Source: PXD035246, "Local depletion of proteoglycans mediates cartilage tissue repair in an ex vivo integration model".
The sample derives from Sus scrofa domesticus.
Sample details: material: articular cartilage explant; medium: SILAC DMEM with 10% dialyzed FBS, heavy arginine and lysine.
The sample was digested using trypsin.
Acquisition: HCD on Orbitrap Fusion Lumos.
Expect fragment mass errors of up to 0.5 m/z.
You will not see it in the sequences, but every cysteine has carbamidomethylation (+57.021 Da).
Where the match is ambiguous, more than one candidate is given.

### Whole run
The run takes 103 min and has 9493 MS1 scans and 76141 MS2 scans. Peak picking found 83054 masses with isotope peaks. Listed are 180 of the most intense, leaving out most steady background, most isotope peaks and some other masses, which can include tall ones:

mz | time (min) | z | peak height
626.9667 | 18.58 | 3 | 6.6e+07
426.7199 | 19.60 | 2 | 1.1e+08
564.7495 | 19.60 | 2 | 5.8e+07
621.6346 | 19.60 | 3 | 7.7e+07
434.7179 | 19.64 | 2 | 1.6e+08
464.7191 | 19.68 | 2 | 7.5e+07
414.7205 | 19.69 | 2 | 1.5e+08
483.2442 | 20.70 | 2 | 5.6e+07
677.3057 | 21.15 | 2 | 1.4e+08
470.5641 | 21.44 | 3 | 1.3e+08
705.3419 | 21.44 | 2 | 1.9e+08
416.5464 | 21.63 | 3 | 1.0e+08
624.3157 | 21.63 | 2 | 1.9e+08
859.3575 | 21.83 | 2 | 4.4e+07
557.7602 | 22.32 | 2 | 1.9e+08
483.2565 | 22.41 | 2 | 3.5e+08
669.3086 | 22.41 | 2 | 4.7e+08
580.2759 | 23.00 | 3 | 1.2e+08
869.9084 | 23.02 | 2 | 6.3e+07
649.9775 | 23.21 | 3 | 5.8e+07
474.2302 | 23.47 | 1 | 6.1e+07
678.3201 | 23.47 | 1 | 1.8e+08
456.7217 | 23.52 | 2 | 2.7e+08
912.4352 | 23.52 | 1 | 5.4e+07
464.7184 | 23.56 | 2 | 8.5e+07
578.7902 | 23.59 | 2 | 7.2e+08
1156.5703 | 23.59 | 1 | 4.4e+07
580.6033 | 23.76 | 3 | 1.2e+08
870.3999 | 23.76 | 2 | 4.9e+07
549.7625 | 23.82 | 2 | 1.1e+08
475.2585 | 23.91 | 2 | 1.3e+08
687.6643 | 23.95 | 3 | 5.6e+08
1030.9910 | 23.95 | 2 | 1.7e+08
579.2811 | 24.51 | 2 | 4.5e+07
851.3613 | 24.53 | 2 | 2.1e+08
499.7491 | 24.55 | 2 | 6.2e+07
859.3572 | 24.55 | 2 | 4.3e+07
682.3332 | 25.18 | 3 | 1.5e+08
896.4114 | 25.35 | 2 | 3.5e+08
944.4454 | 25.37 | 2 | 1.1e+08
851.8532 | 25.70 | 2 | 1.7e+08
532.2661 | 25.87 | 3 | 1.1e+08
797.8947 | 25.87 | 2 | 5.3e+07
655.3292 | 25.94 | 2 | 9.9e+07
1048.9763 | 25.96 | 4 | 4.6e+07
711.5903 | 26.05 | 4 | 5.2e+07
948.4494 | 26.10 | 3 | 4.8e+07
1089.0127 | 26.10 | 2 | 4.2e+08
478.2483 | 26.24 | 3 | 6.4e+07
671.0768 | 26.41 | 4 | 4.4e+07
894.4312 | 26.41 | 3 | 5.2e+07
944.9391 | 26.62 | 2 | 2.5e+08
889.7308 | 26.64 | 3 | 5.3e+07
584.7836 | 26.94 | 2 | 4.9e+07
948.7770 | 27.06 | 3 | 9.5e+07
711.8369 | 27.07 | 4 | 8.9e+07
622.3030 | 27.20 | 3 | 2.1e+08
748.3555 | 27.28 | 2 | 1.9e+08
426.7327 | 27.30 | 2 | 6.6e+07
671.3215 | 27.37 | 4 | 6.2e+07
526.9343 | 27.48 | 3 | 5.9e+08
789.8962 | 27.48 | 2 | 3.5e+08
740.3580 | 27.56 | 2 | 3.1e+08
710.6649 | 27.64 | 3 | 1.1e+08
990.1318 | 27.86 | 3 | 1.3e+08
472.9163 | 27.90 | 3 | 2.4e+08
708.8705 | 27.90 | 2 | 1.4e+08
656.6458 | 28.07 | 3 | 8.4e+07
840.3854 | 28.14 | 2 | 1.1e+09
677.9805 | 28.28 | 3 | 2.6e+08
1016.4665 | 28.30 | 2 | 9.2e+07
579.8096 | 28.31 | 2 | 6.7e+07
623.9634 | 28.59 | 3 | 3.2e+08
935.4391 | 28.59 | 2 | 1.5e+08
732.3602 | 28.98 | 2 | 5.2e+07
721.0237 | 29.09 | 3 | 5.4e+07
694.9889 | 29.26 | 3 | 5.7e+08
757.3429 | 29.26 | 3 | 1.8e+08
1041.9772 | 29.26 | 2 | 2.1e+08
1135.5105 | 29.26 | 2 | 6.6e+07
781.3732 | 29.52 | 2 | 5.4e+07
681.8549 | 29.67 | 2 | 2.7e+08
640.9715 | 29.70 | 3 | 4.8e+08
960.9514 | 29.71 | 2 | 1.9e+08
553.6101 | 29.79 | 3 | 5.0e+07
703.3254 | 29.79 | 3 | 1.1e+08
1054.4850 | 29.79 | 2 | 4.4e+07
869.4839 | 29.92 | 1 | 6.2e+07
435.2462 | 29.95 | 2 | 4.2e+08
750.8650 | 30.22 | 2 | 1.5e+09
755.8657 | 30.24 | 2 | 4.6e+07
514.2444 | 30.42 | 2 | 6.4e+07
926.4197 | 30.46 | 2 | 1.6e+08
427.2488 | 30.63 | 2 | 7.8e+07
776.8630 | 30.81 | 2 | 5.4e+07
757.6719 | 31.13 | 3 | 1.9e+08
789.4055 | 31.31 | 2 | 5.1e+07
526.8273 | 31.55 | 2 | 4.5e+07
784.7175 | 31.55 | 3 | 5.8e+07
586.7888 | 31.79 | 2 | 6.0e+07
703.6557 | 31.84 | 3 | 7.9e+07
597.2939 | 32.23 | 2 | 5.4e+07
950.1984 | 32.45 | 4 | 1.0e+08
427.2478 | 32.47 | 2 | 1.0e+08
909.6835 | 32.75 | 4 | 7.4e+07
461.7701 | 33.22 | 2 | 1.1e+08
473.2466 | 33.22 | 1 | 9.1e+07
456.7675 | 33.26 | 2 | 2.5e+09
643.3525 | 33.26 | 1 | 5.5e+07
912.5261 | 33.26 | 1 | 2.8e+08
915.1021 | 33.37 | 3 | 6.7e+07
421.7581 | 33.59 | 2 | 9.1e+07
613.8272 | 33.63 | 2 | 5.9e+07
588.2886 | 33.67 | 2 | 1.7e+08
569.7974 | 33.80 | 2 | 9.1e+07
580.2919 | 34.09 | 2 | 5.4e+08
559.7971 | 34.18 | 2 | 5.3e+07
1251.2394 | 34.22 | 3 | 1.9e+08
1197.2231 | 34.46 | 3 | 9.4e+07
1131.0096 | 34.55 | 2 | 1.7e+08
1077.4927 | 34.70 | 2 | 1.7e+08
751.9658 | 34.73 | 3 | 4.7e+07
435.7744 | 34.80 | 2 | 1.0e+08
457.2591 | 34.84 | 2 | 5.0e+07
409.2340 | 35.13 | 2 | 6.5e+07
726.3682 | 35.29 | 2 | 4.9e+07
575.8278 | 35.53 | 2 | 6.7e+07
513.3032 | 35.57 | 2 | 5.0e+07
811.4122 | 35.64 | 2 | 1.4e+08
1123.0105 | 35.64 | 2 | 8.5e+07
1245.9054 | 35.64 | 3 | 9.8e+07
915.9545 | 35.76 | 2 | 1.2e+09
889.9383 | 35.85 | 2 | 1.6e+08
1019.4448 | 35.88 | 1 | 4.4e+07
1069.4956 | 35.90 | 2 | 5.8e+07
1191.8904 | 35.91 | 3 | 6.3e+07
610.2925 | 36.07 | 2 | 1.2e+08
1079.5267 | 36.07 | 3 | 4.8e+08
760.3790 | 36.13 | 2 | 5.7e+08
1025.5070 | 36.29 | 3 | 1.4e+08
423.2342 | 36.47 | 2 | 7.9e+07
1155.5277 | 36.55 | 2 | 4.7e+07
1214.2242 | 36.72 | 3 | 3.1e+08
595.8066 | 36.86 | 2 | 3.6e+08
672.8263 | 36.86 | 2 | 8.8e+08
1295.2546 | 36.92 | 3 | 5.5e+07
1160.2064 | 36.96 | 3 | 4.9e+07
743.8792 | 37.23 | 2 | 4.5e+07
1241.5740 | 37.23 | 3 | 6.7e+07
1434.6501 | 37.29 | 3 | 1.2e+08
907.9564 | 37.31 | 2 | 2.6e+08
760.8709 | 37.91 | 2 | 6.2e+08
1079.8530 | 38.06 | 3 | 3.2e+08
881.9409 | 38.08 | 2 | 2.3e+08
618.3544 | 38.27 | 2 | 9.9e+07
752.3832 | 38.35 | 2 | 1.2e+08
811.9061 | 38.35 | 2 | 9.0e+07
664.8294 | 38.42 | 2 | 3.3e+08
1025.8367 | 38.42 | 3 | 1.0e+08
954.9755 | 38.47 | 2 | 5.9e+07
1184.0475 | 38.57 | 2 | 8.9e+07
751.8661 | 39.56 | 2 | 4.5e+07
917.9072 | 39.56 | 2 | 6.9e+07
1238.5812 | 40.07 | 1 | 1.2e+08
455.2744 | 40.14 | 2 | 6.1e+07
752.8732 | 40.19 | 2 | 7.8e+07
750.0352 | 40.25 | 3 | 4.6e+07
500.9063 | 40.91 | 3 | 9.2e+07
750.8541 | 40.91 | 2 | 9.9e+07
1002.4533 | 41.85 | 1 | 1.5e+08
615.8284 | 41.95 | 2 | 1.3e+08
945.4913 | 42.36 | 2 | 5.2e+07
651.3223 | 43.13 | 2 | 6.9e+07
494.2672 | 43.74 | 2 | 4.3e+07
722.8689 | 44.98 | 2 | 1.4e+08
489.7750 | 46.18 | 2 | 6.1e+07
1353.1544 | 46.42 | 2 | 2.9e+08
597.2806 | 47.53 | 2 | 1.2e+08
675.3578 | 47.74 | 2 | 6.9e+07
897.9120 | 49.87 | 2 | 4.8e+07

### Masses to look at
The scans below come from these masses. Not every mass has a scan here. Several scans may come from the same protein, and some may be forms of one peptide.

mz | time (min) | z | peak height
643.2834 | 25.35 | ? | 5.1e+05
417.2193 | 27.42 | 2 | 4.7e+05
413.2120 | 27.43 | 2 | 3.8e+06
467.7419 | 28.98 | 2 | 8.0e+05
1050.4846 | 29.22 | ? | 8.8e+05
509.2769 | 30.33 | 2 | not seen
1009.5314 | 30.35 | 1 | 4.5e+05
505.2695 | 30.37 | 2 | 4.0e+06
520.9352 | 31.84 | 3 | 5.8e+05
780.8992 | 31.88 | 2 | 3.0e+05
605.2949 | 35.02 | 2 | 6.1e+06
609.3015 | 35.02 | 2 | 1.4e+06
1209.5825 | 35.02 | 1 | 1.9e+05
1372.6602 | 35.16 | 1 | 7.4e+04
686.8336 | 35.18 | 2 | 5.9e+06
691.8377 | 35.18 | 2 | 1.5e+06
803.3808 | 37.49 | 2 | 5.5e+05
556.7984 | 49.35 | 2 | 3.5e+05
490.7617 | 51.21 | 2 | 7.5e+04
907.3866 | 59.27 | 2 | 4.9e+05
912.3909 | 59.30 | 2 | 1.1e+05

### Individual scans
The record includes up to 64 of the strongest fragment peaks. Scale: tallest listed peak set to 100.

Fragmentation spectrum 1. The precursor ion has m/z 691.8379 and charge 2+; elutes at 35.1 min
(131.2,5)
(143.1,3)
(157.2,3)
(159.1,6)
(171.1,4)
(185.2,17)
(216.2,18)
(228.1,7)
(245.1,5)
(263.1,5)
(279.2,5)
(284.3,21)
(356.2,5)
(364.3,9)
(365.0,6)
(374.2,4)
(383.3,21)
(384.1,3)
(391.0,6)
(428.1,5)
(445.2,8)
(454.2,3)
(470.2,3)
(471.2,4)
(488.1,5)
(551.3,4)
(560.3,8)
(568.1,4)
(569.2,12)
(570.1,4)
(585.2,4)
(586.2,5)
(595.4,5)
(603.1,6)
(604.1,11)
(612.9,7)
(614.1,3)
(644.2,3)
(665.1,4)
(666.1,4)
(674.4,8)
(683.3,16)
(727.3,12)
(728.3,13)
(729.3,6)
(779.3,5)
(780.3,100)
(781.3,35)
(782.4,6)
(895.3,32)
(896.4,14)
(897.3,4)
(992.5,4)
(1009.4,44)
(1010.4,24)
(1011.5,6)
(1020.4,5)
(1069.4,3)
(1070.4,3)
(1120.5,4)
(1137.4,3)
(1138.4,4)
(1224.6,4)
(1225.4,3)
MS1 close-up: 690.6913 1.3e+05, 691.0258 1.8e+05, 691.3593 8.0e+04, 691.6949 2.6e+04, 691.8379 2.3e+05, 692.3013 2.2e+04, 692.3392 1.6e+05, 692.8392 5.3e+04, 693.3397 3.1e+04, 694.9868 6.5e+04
Fragment annotation: 185.2 [y1], 284.3 [y2], 383.3 [y3], 569.2 [y4], 683.3 [y5], 780.3 [y6], 895.3 [y7], 1009.4 [y8], 1137.4 [y9], 1224.6 [y10], 612.9 [y10²⁺], 374.2 [b4], 488.1 [b5], 603.1 [b6], 551.3 [y4-H2O], 992.5 [y8-NH3], 1120.5 [y9-NH3], 560.3 [y9-H2O²⁺], 228.1 [b3-H2O], 356.2 [b4-H2O], 470.2 [b5-H2O], 471.2 [b5-NH3], 585.2 [b6-H2O], 586.2 [b6-NH3], 384.1 [y3 13C], 570.1 [y4 13C], 781.3 [y6 13C], 896.4 [y7 13C], 1010.4 [y8 13C], 1225.4 [y10 13C]
Proposed sequence: GTSQNDPNWVVR[Label:13C(6)15N(4)]
ID confidence: 0.99
From: Thrombospondin-1 (THBS1, A0A8D1EM25)

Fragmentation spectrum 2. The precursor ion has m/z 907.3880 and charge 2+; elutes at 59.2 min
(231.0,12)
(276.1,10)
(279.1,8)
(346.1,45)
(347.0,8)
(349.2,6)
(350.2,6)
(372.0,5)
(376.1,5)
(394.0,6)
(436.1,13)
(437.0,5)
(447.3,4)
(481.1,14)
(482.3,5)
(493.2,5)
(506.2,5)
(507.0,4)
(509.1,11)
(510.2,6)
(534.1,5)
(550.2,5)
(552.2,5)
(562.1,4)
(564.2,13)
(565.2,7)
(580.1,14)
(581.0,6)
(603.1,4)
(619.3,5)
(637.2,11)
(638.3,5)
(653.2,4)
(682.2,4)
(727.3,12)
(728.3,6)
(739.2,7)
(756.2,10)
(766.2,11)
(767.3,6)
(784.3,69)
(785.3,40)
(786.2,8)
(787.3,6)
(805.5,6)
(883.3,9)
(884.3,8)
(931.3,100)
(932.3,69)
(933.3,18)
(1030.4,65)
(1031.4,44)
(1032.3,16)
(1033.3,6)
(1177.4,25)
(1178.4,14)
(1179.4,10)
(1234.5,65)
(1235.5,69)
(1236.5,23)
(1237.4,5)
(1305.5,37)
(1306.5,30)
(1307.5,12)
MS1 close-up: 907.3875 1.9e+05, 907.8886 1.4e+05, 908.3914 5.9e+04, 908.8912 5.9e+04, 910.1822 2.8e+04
Fragment annotation: 349.2 [y3], 436.1 [y4], 564.2 [y5], 727.3 [y6], 784.3 [y7], 931.3 [y8], 1030.4 [y9], 1177.4 [y10], 1234.5 [y11], 1305.5 [y12], 653.2 [y12²⁺], 231.0 [b2], 346.1 [b3], 509.1 [b4], 580.1 [b5], 637.2 [b6], 883.3 [b8], 562.1 [b5-H2O], 619.3 [b6-H2O], 766.2 [b7-H2O], 481.1 [a4], 552.2 [a5], 756.2 [a7], 437.0 [y4 13C], 581.0 [b5 13C], 638.3 [b6 13C], 728.3 [y6 13C], 785.3 [y7 13C], 932.3 [y8 13C], 1031.4 [y9 13C], 1178.4 [y10 13C], 1306.5 [y12 13C]
Proposed sequence: DDDYAGFVFGYQSSSR
ID confidence: 0.99
From: Thrombospondin-1 (THBS1, A0A8D1EM25)

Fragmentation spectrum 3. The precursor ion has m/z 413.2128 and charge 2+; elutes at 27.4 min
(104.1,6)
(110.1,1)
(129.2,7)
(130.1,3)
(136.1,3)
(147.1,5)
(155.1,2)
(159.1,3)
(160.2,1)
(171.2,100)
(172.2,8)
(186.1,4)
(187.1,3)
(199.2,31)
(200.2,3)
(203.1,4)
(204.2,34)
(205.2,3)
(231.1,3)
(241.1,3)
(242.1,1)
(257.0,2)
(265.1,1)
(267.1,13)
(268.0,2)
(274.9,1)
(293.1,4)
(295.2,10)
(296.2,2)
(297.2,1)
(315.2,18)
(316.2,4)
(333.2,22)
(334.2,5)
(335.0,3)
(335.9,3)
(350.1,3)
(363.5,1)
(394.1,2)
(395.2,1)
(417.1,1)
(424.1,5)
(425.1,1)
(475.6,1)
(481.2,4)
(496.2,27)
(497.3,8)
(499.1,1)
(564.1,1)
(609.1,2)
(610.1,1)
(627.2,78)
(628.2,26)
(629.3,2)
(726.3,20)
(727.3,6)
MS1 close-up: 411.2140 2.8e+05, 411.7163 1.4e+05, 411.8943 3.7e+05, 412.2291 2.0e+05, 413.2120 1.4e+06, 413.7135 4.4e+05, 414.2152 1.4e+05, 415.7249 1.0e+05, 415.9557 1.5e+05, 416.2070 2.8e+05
Fragment annotation: 147.1 [y1], 204.2 [y2], 333.2 [y3], 496.2 [y4], 627.2 [y5], 726.3 [y6], 199.2 [b2], 129.2 [y1-H2O], 186.1 [y2-H2O], 315.2 [y3-H2O], 171.2 [a2], 104.1 [M immonium], 136.1 [Y immonium], 497.3 [y4 13C], 628.2 [y5 13C], 727.3 [y6 13C]
Proposed sequence: VVMYEGK
ID confidence: 0.99
From: Thrombospondin-1 (THBS1, A0A8D1EM25)

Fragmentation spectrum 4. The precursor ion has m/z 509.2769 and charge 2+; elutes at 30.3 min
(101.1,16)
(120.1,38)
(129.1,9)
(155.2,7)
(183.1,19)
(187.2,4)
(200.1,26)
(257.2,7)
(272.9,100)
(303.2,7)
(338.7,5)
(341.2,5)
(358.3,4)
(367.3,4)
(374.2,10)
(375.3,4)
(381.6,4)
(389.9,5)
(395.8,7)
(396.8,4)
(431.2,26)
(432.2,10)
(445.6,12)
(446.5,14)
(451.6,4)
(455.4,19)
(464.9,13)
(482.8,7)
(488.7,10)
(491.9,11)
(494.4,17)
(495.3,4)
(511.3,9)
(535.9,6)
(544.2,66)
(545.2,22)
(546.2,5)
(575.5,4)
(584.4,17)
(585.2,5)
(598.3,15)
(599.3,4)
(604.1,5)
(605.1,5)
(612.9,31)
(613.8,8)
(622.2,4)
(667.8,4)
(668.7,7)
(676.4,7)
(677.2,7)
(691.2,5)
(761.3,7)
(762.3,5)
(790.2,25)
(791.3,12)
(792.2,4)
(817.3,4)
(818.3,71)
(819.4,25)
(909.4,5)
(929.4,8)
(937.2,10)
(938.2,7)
Fragment annotation: 155.2 [y1], 341.2 [y3], 511.3 [y5], 598.3 [y6], 761.3 [y7], 818.3 [y8], 200.1 [b2], 257.2 [b3], 677.2 [b7], 929.4 [y9-NH3], 464.9 [y9-H2O²⁺], 183.1 [b2-NH3], 599.3 [y6 13C], 819.4 [y8 13C]
Proposed sequence: AQGYSGLSVK[Label:13C(6)15N(2)]
ID confidence: 0.99
From: Thrombospondin-1 (THBS1, A0A8D1EM25)

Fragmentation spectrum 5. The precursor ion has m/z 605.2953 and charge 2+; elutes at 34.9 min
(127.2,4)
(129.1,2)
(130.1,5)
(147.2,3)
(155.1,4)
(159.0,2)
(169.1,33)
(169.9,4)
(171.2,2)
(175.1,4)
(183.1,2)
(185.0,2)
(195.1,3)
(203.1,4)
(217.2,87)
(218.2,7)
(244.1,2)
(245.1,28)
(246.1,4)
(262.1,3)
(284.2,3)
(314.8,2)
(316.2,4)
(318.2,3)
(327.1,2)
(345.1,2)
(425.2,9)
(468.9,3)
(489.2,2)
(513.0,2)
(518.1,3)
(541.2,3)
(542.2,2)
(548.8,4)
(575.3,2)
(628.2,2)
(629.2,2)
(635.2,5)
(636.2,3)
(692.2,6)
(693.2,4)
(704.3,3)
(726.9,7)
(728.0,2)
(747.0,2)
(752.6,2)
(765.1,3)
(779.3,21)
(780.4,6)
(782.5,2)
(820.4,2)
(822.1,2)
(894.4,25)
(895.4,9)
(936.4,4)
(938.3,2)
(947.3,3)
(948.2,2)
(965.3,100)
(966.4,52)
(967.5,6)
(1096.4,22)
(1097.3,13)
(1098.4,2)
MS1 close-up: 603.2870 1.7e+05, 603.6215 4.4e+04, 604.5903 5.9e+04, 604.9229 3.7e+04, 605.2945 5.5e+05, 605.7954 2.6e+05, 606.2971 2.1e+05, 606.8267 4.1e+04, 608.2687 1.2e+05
Fragment annotation: 147.2 [y1], 262.1 [y2], 425.2 [y3], 635.2 [y5], 318.2 [y5²⁺], 692.2 [y6], 779.3 [y7], 894.4 [y8], 965.3 [y9], 1096.4 [y10], 548.8 [y10²⁺], 245.1 [b2], 316.2 [b3], 518.1 [b5], 575.3 [b6], 130.1 [y1-NH3], 244.1 [y2-H2O], 947.3 [y9-H2O], 217.2 [a2], 780.4 [y7 13C], 895.4 [y8 13C], 966.4 [y9 13C], 1097.3 [y10 13C]
Proposed sequence: IMADSGPIYDK
ID confidence: 0.99
From: Thrombospondin-1 (THBS1, A0A8D1EM25)

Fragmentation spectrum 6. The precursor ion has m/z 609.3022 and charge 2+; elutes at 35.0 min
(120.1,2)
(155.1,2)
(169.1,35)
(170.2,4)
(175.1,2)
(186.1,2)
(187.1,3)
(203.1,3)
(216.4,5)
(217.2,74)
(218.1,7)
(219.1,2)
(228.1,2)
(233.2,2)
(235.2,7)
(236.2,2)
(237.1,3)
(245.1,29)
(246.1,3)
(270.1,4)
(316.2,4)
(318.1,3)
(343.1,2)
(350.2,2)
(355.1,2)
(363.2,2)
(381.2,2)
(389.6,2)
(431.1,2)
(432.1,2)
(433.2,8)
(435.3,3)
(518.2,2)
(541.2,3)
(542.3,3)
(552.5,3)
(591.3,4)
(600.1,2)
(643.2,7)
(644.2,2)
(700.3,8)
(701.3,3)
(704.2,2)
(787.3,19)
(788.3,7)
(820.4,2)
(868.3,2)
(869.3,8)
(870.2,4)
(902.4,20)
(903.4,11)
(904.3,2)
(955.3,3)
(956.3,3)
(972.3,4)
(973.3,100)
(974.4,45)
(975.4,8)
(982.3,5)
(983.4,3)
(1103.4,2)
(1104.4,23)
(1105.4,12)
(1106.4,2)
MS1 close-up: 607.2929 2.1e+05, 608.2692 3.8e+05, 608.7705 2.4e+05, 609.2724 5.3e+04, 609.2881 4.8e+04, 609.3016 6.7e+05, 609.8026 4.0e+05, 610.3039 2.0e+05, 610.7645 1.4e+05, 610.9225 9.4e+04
Compared with scan 5, the neutral mass is about 8.01 Da heavier. The peaks in common include scan 5's b2, b3 and b5. Shifted by that mass: scan 5's y1 to 155.1, y2 to 270.1, y3 to 433.2, y5 to 643.2, y6 to 700.3.
Fragment annotation: 155.1 [y1], 270.1 [y2], 433.2 [y3], 643.2 [y5], 700.3 [y6], 787.3 [y7], 902.4 [y8], 973.3 [y9], 1104.4 [y10], 245.1 [b2], 316.2 [b3], 431.1 [b4], 518.2 [b5], 955.3 [y9-H2O], 956.3 [y9-NH3], 217.2 [a2], 644.2 [y5 13C], 701.3 [y6 13C], 788.3 [y7 13C], 903.4 [y8 13C], 974.4 [y9 13C], 1105.4 [y10 13C]
Proposed sequence: IMADSGPIYDK[Label:13C(6)15N(2)]
ID confidence: 0.99
From: Thrombospondin-1 (THBS1, A0A8D1EM25)

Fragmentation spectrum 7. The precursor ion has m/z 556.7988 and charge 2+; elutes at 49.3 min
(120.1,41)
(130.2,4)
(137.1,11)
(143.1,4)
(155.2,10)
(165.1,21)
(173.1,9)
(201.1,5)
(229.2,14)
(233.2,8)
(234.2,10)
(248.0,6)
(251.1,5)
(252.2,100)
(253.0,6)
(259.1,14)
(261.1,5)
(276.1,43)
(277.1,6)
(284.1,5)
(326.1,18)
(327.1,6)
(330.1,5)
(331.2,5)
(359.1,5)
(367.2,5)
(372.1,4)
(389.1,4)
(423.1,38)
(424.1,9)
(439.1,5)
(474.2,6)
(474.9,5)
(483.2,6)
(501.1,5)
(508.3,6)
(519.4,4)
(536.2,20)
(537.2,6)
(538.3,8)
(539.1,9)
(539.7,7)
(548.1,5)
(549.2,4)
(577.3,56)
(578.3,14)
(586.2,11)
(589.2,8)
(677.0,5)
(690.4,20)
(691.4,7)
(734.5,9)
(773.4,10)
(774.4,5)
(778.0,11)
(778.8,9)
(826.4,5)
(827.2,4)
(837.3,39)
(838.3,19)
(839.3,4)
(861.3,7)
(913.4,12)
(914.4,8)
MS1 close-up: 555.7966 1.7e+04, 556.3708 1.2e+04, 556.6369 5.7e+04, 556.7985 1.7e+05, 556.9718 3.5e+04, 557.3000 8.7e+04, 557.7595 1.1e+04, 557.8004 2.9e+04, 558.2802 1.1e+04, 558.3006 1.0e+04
Fragment annotation: 155.2 [y1], 252.2 [y2], 367.2 [y3], 577.3 [y5], 690.4 [y6], 837.3 [y7], 483.2 [y8²⁺], 276.1 [b2], 423.1 [b3], 536.2 [b4], 861.3 [b7], 137.1 [y1-H2O], 234.2 [y2-H2O], 259.1 [b2-NH3], 508.3 [a4], 424.1 [b3 13C], 537.2 [b4 13C], 578.3 [y5 13C], 691.4 [y6 13C], 838.3 [y7 13C]
Proposed sequence: FQM[Oxidation]IPLDPK[Label:13C(6)15N(2)]
ID confidence: 0.99
From: Thrombospondin-1 (THBS1, A0A8D1EM25)

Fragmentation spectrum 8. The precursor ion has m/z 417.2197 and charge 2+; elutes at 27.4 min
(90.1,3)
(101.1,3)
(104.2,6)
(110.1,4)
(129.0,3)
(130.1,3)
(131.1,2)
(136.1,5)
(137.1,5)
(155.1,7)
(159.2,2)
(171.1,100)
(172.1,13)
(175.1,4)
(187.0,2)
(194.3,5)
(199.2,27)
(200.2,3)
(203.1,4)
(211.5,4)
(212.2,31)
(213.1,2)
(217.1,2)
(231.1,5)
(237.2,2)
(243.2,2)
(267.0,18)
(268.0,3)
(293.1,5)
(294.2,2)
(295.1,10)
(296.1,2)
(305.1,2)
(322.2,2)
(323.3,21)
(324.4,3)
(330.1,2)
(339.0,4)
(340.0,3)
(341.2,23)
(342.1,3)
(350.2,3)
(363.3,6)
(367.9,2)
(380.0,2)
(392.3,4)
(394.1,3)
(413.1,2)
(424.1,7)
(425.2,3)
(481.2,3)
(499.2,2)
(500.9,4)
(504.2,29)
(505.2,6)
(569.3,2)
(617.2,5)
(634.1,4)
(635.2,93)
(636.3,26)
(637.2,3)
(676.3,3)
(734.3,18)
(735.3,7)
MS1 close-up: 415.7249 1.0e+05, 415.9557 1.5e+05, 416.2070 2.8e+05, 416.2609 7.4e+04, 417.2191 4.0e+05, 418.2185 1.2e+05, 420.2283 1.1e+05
Against scan 3, this peptide measures about 8.01 Da heavier. The peaks in common include that scan's b2. Shifted by that mass: scan 3's y1 to 155.1, y2 to 212.2, y3 to 341.2, y4 to 504.2, y5 to 635.2.
Fragment annotation: 155.1 [y1], 212.2 [y2], 341.2 [y3], 504.2 [y4], 635.2 [y5], 734.3 [y6], 199.2 [b2], 617.2 [y5-H2O], 171.1 [a2], 136.1 [Y immonium], 505.2 [y4 13C], 636.3 [y5 13C], 735.3 [y6 13C]
Proposed sequence: VVMYEGK[Label:13C(6)15N(2)]
ID confidence: 0.99
From: Thrombospondin-1 (THBS1, A0A8D1EM25)

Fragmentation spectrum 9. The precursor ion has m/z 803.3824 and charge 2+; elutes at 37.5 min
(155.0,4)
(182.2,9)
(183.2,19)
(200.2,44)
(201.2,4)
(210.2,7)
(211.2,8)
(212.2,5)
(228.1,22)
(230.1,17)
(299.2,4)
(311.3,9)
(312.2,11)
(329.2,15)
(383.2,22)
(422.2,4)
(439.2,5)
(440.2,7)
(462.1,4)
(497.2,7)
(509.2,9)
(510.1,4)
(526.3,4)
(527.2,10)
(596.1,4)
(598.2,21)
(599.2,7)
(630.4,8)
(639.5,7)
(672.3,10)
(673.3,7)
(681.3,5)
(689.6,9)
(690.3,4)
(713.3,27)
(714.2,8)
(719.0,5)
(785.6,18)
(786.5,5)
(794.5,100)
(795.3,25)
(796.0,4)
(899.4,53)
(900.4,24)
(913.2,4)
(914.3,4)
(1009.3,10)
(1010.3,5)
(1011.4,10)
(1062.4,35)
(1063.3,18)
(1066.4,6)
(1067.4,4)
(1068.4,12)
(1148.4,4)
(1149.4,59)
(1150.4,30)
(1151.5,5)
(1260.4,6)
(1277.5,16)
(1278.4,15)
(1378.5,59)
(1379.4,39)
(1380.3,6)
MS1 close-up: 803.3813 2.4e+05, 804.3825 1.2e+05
Fragment annotation: 383.2 [y3], 497.2 [y4], 598.2 [y5], 713.3 [y6], 899.4 [y7], 1062.4 [y8], 1149.4 [y9], 1277.5 [y10], 1378.5 [y11], 228.1 [b2], 329.2 [b3], 1260.4 [y10-NH3], 210.2 [b2-H2O], 211.2 [b2-NH3], 311.3 [b3-H2O], 312.2 [b3-NH3], 439.2 [b4-H2O], 440.2 [b4-NH3], 526.3 [b5-H2O], 527.2 [b5-NH3], 690.3 [b6-NH3], 200.2 [a2], 794.5 [parent-H2O²⁺], 599.2 [y5 13C], 714.2 [y6 13C], 900.4 [y7 13C], 1063.3 [y8 13C], 1150.4 [y9 13C], 1278.4 [y10 13C], 1379.4 [y11 13C]
Proposed sequence: QVTQSYWDTNPTR[Label:13C(6)15N(4)]
ID confidence: 0.99
From: Thrombospondin-1 (THBS1, A0A8D1EM25)

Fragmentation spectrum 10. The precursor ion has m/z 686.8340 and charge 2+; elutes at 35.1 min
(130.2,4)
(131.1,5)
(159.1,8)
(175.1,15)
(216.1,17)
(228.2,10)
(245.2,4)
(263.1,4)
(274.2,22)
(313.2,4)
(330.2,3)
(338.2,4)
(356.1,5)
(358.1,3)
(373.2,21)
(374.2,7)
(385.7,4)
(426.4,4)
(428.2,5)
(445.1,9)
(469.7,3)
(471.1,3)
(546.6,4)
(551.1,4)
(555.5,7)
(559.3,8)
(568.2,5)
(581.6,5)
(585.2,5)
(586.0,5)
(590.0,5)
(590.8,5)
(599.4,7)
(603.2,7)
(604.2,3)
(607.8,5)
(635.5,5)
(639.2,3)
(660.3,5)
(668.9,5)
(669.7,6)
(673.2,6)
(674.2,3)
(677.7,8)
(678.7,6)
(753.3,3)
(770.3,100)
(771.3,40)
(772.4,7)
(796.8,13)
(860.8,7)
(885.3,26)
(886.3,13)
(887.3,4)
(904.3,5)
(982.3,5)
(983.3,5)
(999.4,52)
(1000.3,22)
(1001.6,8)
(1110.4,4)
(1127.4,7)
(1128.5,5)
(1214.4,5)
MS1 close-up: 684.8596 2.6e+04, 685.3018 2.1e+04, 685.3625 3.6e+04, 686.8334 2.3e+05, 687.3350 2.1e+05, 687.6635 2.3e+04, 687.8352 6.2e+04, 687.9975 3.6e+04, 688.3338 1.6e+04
Against scan 1, the neutral mass is about 10.01 Da lighter. The peaks in common include that scan's b6. Moved by the same mass: that scan's y1 to 175.1, y2 to 274.2, y3 to 373.2, y4 to 559.3, y5 to 673.2.
Fragment annotation: 175.1 [y1], 274.2 [y2], 373.2 [y3], 559.3 [y4], 673.2 [y5], 770.3 [y6], 385.7 [y6²⁺], 885.3 [y7], 999.4 [y8], 1127.4 [y9], 1214.4 [y10], 607.8 [y10²⁺], 603.2 [b6], 753.3 [y6-NH3], 1110.4 [y9-NH3], 228.2 [b3-H2O], 471.1 [b5-NH3], 585.2 [b6-H2O], 131.1 [a2], 604.2 [b6 13C], 674.2 [y5 13C], 771.3 [y6 13C], 886.3 [y7 13C], 1128.5 [y9 13C]
Proposed sequence: GTSQNDPNWVVR
ID confidence: 0.99
From: Thrombospondin-1 (THBS1, A0A8D1EM25)

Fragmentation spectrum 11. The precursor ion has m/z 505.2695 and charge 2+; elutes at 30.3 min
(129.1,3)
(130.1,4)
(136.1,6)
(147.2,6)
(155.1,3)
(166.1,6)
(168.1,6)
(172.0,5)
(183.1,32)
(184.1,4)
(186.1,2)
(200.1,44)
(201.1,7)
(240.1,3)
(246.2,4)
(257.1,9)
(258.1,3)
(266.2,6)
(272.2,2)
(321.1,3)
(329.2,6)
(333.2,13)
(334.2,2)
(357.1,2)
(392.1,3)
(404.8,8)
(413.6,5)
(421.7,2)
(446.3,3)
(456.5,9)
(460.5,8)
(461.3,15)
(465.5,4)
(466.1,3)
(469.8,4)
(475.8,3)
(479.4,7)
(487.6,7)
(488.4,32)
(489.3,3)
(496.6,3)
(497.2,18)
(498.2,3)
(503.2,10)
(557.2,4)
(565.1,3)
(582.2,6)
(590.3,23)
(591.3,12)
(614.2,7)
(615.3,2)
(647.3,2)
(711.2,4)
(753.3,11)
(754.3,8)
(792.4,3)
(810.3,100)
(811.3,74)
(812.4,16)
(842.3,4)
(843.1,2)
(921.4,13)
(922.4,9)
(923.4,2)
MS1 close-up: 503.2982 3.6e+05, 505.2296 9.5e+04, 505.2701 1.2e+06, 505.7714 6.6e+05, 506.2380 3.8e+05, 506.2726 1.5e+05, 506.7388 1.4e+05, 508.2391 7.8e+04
Compared with scan 4, the neutral mass is about 8.01 Da lighter. Shared peaks include that scan's b2 and b3. Moved by the same mass: scan 4's y1 to 147.2, y3 to 333.2, y5 to 503.2, y6 to 590.3, y7 to 753.3.
Fragment annotation: 147.2 [y1], 246.2 [y2], 333.2 [y3], 446.3 [y4], 503.2 [y5], 590.3 [y6], 753.3 [y7], 810.3 [y8], 200.1 [b2], 257.1 [b3], 129.1 [y1-H2O], 130.1 [y1-NH3], 792.4 [y8-H2O], 921.4 [y9-NH3], 183.1 [b2-NH3], 240.1 [b3-NH3], 172.0 [a2], 392.1 [a4], 497.2 [parent-NH3²⁺], 136.1 [Y immonium], 591.3 [y6 13C], 922.4 [y9-NH3 13C]
Proposed sequence: AQGYSGLSVK
ID confidence: 0.99
From: Thrombospondin-1 (THBS1, A0A8D1EM25)

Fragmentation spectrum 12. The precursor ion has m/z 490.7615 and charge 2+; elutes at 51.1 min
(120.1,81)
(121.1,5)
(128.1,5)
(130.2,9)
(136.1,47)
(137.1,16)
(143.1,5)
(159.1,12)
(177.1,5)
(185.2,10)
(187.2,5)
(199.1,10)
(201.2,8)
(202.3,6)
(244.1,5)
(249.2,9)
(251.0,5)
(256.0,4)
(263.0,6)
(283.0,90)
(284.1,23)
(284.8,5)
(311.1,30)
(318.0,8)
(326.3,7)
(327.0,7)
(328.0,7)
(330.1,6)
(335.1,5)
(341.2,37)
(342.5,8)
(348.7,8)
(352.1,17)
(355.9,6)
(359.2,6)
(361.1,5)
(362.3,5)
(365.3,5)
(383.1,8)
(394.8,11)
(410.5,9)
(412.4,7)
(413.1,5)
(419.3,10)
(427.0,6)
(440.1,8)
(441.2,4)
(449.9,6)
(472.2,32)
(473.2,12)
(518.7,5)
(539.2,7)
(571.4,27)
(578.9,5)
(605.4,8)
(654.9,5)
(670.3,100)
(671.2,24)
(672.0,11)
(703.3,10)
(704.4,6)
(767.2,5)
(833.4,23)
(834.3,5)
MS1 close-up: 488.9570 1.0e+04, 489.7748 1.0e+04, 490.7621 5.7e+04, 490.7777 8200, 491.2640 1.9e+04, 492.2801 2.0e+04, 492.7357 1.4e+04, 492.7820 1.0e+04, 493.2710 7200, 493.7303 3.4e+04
Fragment annotation: 341.2 [y2], 472.2 [y3], 571.4 [y4], 670.3 [y5], 833.4 [y6], 311.1 [b2], 283.0 [a2], 136.1 [Y immonium], 159.1 [W immonium], 473.2 [y3 13C], 671.2 [y5 13C], 834.3 [y6 13C]
Proposed sequence: FYVVMWK[Label:13C(6)15N(2)]
ID confidence: 0.99
From: Thrombospondin-1 (THBS1, A0A8D1EM25)

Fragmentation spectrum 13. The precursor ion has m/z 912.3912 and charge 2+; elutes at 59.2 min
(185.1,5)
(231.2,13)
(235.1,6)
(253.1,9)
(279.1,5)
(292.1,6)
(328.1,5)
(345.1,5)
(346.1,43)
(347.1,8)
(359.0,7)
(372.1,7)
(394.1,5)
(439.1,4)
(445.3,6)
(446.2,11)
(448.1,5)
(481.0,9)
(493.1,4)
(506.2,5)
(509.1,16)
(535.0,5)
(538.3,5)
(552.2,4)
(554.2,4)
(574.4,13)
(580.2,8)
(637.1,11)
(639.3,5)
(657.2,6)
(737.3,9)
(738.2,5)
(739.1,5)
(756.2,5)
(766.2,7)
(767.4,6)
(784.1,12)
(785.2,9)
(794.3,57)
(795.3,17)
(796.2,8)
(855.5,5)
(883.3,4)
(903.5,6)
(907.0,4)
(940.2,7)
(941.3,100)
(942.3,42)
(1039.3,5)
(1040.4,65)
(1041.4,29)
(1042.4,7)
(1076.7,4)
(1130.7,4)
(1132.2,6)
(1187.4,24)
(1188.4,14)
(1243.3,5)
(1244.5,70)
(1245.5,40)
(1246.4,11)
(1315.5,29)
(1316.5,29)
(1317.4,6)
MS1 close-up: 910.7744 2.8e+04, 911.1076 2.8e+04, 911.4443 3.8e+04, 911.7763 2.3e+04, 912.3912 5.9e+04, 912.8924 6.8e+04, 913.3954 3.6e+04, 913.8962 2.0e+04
Compared with scan 2, this peptide measures about 10.01 Da heavier. The peaks in common include scan 2's b2, b3, b4, b5, b6 and b8. Shifted by that mass: scan 2's y3 to 359.0, y4 to 446.2, y5 to 574.4, y6 to 737.3, y7 to 794.3.
Fragment annotation: 185.1 [y1], 359.0 [y3], 446.2 [y4], 574.4 [y5], 737.3 [y6], 794.3 [y7], 941.3 [y8], 1040.4 [y9], 1187.4 [y10], 1244.5 [y11], 1315.5 [y12], 231.2 [b2], 346.1 [b3], 509.1 [b4], 580.2 [b5], 637.1 [b6], 784.1 [b7], 883.3 [b8], 328.1 [b3-H2O], 766.2 [b7-H2O], 481.0 [a4], 552.2 [a5], 756.2 [a7], 903.5 [parent-H2O²⁺], 738.2 [y6 13C], 795.3 [y7 13C], 942.3 [y8 13C], 1041.4 [y9 13C], 1188.4 [y10 13C], 1245.5 [y11 13C], 1316.5 [y12 13C]
Proposed sequence: DDDYAGFVFGYQSSSR[Label:13C(6)15N(4)]
ID confidence: 0.99
From: Thrombospondin-1 (THBS1, A0A8D1EM25)

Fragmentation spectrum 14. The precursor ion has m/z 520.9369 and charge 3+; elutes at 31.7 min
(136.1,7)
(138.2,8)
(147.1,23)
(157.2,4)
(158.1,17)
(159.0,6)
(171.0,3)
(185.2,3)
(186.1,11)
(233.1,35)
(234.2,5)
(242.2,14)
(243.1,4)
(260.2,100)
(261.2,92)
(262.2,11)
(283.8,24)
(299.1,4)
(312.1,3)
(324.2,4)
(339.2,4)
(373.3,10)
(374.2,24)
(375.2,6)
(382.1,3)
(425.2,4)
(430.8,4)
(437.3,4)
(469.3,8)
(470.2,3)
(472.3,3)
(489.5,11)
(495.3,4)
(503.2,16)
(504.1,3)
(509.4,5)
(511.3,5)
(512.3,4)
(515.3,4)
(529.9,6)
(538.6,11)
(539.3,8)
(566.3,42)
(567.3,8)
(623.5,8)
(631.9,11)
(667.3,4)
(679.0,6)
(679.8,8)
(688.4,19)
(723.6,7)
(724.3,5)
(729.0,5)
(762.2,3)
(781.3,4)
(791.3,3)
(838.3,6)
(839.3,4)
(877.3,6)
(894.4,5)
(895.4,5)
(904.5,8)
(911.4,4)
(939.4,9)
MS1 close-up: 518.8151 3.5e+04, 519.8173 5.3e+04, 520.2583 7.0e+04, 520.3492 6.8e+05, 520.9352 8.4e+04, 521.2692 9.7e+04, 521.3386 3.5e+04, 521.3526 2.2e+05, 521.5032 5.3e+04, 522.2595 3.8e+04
Fragment annotation: 185.2 [y1], 469.3 [y4], 566.3 [y5], 283.8 [y5²⁺], 667.3 [y6], 781.3 [y7], 838.3 [y8], 939.4 [y9], 538.6 [y10²⁺], 631.9 [y11²⁺], 688.4 [y12²⁺], 186.1 [b2], 299.1 [b3], 894.4 [b8], 158.1 [a2], 567.3 [y5 13C], 839.3 [y8 13C]
Proposed sequence: NALWHTGNTPGQVR[Label:13C(6)15N(4)]
ID confidence: 0.99
From: Thrombospondin-1 (THBS1, A0A8D1EM25)

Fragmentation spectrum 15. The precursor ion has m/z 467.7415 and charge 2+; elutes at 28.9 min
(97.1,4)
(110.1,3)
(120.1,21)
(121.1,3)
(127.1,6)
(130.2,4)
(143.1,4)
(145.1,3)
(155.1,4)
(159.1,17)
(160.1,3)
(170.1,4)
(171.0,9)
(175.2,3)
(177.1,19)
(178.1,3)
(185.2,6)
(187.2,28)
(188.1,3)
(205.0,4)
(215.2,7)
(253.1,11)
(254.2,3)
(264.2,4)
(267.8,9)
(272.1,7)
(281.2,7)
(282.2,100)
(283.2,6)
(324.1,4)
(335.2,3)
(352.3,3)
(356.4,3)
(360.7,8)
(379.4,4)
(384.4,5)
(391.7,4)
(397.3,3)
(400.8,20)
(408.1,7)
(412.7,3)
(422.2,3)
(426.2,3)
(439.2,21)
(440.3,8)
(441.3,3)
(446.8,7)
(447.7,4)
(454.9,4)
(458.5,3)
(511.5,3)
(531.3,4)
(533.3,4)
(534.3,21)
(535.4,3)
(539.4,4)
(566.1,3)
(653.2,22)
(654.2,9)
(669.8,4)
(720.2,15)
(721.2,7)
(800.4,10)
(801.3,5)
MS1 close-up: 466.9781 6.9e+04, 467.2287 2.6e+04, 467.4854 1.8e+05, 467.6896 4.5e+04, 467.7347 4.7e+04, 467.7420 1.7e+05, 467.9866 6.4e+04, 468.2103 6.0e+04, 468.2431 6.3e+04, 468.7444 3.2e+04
Fragment annotation: 185.2 [y1], 282.2 [y2], 397.3 [y3], 534.3 [y4], 267.8 [y4²⁺], 720.2 [y5], 360.7 [y5²⁺], 215.2 [b2], 653.2 [b5], 264.2 [y2-H2O], 187.2 [a2], 110.1 [H immonium], 159.1 [W immonium], 535.4 [y4 13C], 654.2 [b5 13C], 721.2 [y5 13C]
Proposed sequence: TLWHDPR[Label:13C(6)15N(4)]
ID confidence: 0.98
From: Thrombospondin-1 (THBS1, A0A8D1EM25)

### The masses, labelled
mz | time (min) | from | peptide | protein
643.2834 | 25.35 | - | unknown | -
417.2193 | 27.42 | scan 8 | VVMYEGK[Label:13C(6)15N(2)] | THBS1
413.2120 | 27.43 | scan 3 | VVMYEGK | THBS1
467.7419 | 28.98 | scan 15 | TLWHDPR[Label:13C(6)15N(4)] | THBS1
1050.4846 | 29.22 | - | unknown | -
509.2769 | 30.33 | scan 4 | AQGYSGLSVK[Label:13C(6)15N(2)] | THBS1
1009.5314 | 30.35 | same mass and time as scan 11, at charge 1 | AQGYSGLSVK | THBS1
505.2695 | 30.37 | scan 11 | AQGYSGLSVK | THBS1
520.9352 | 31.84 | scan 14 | NALWHTGNTPGQVR[Label:13C(6)15N(4)] | THBS1
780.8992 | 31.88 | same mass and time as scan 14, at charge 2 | NALWHTGNTPGQVR[Label:13C(6)15N(4)] | THBS1
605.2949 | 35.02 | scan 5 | IMADSGPIYDK | THBS1
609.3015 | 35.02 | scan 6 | IMADSGPIYDK[Label:13C(6)15N(2)] | THBS1
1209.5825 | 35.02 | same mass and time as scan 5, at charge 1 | IMADSGPIYDK | THBS1
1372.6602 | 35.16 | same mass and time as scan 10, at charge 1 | GTSQNDPNWVVR | THBS1
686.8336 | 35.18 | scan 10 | GTSQNDPNWVVR | THBS1
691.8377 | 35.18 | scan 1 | GTSQNDPNWVVR[Label:13C(6)15N(4)] | THBS1
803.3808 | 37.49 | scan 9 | QVTQSYWDTNPTR[Label:13C(6)15N(4)] | THBS1
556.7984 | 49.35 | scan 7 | FQM[Oxidation]IPLDPK[Label:13C(6)15N(2)] | THBS1
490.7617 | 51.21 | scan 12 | FYVVMWK[Label:13C(6)15N(2)] | THBS1
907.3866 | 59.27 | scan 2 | DDDYAGFVFGYQSSSR | THBS1
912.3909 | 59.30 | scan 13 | DDDYAGFVFGYQSSSR[Label:13C(6)15N(4)] | THBS1

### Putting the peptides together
- Scans 1, 2, 3, 4, 5, 6, 7, 8, 9, 10, 11, 12, 13, 14 and 15: 10 peptides of Thrombospondin-1 (THBS1, A0A8D1EM25). These scans cover residues 1080-1100, 1139-1184, 1198-1218, 1243-1249 and 1251-1261 of its 1290 residues.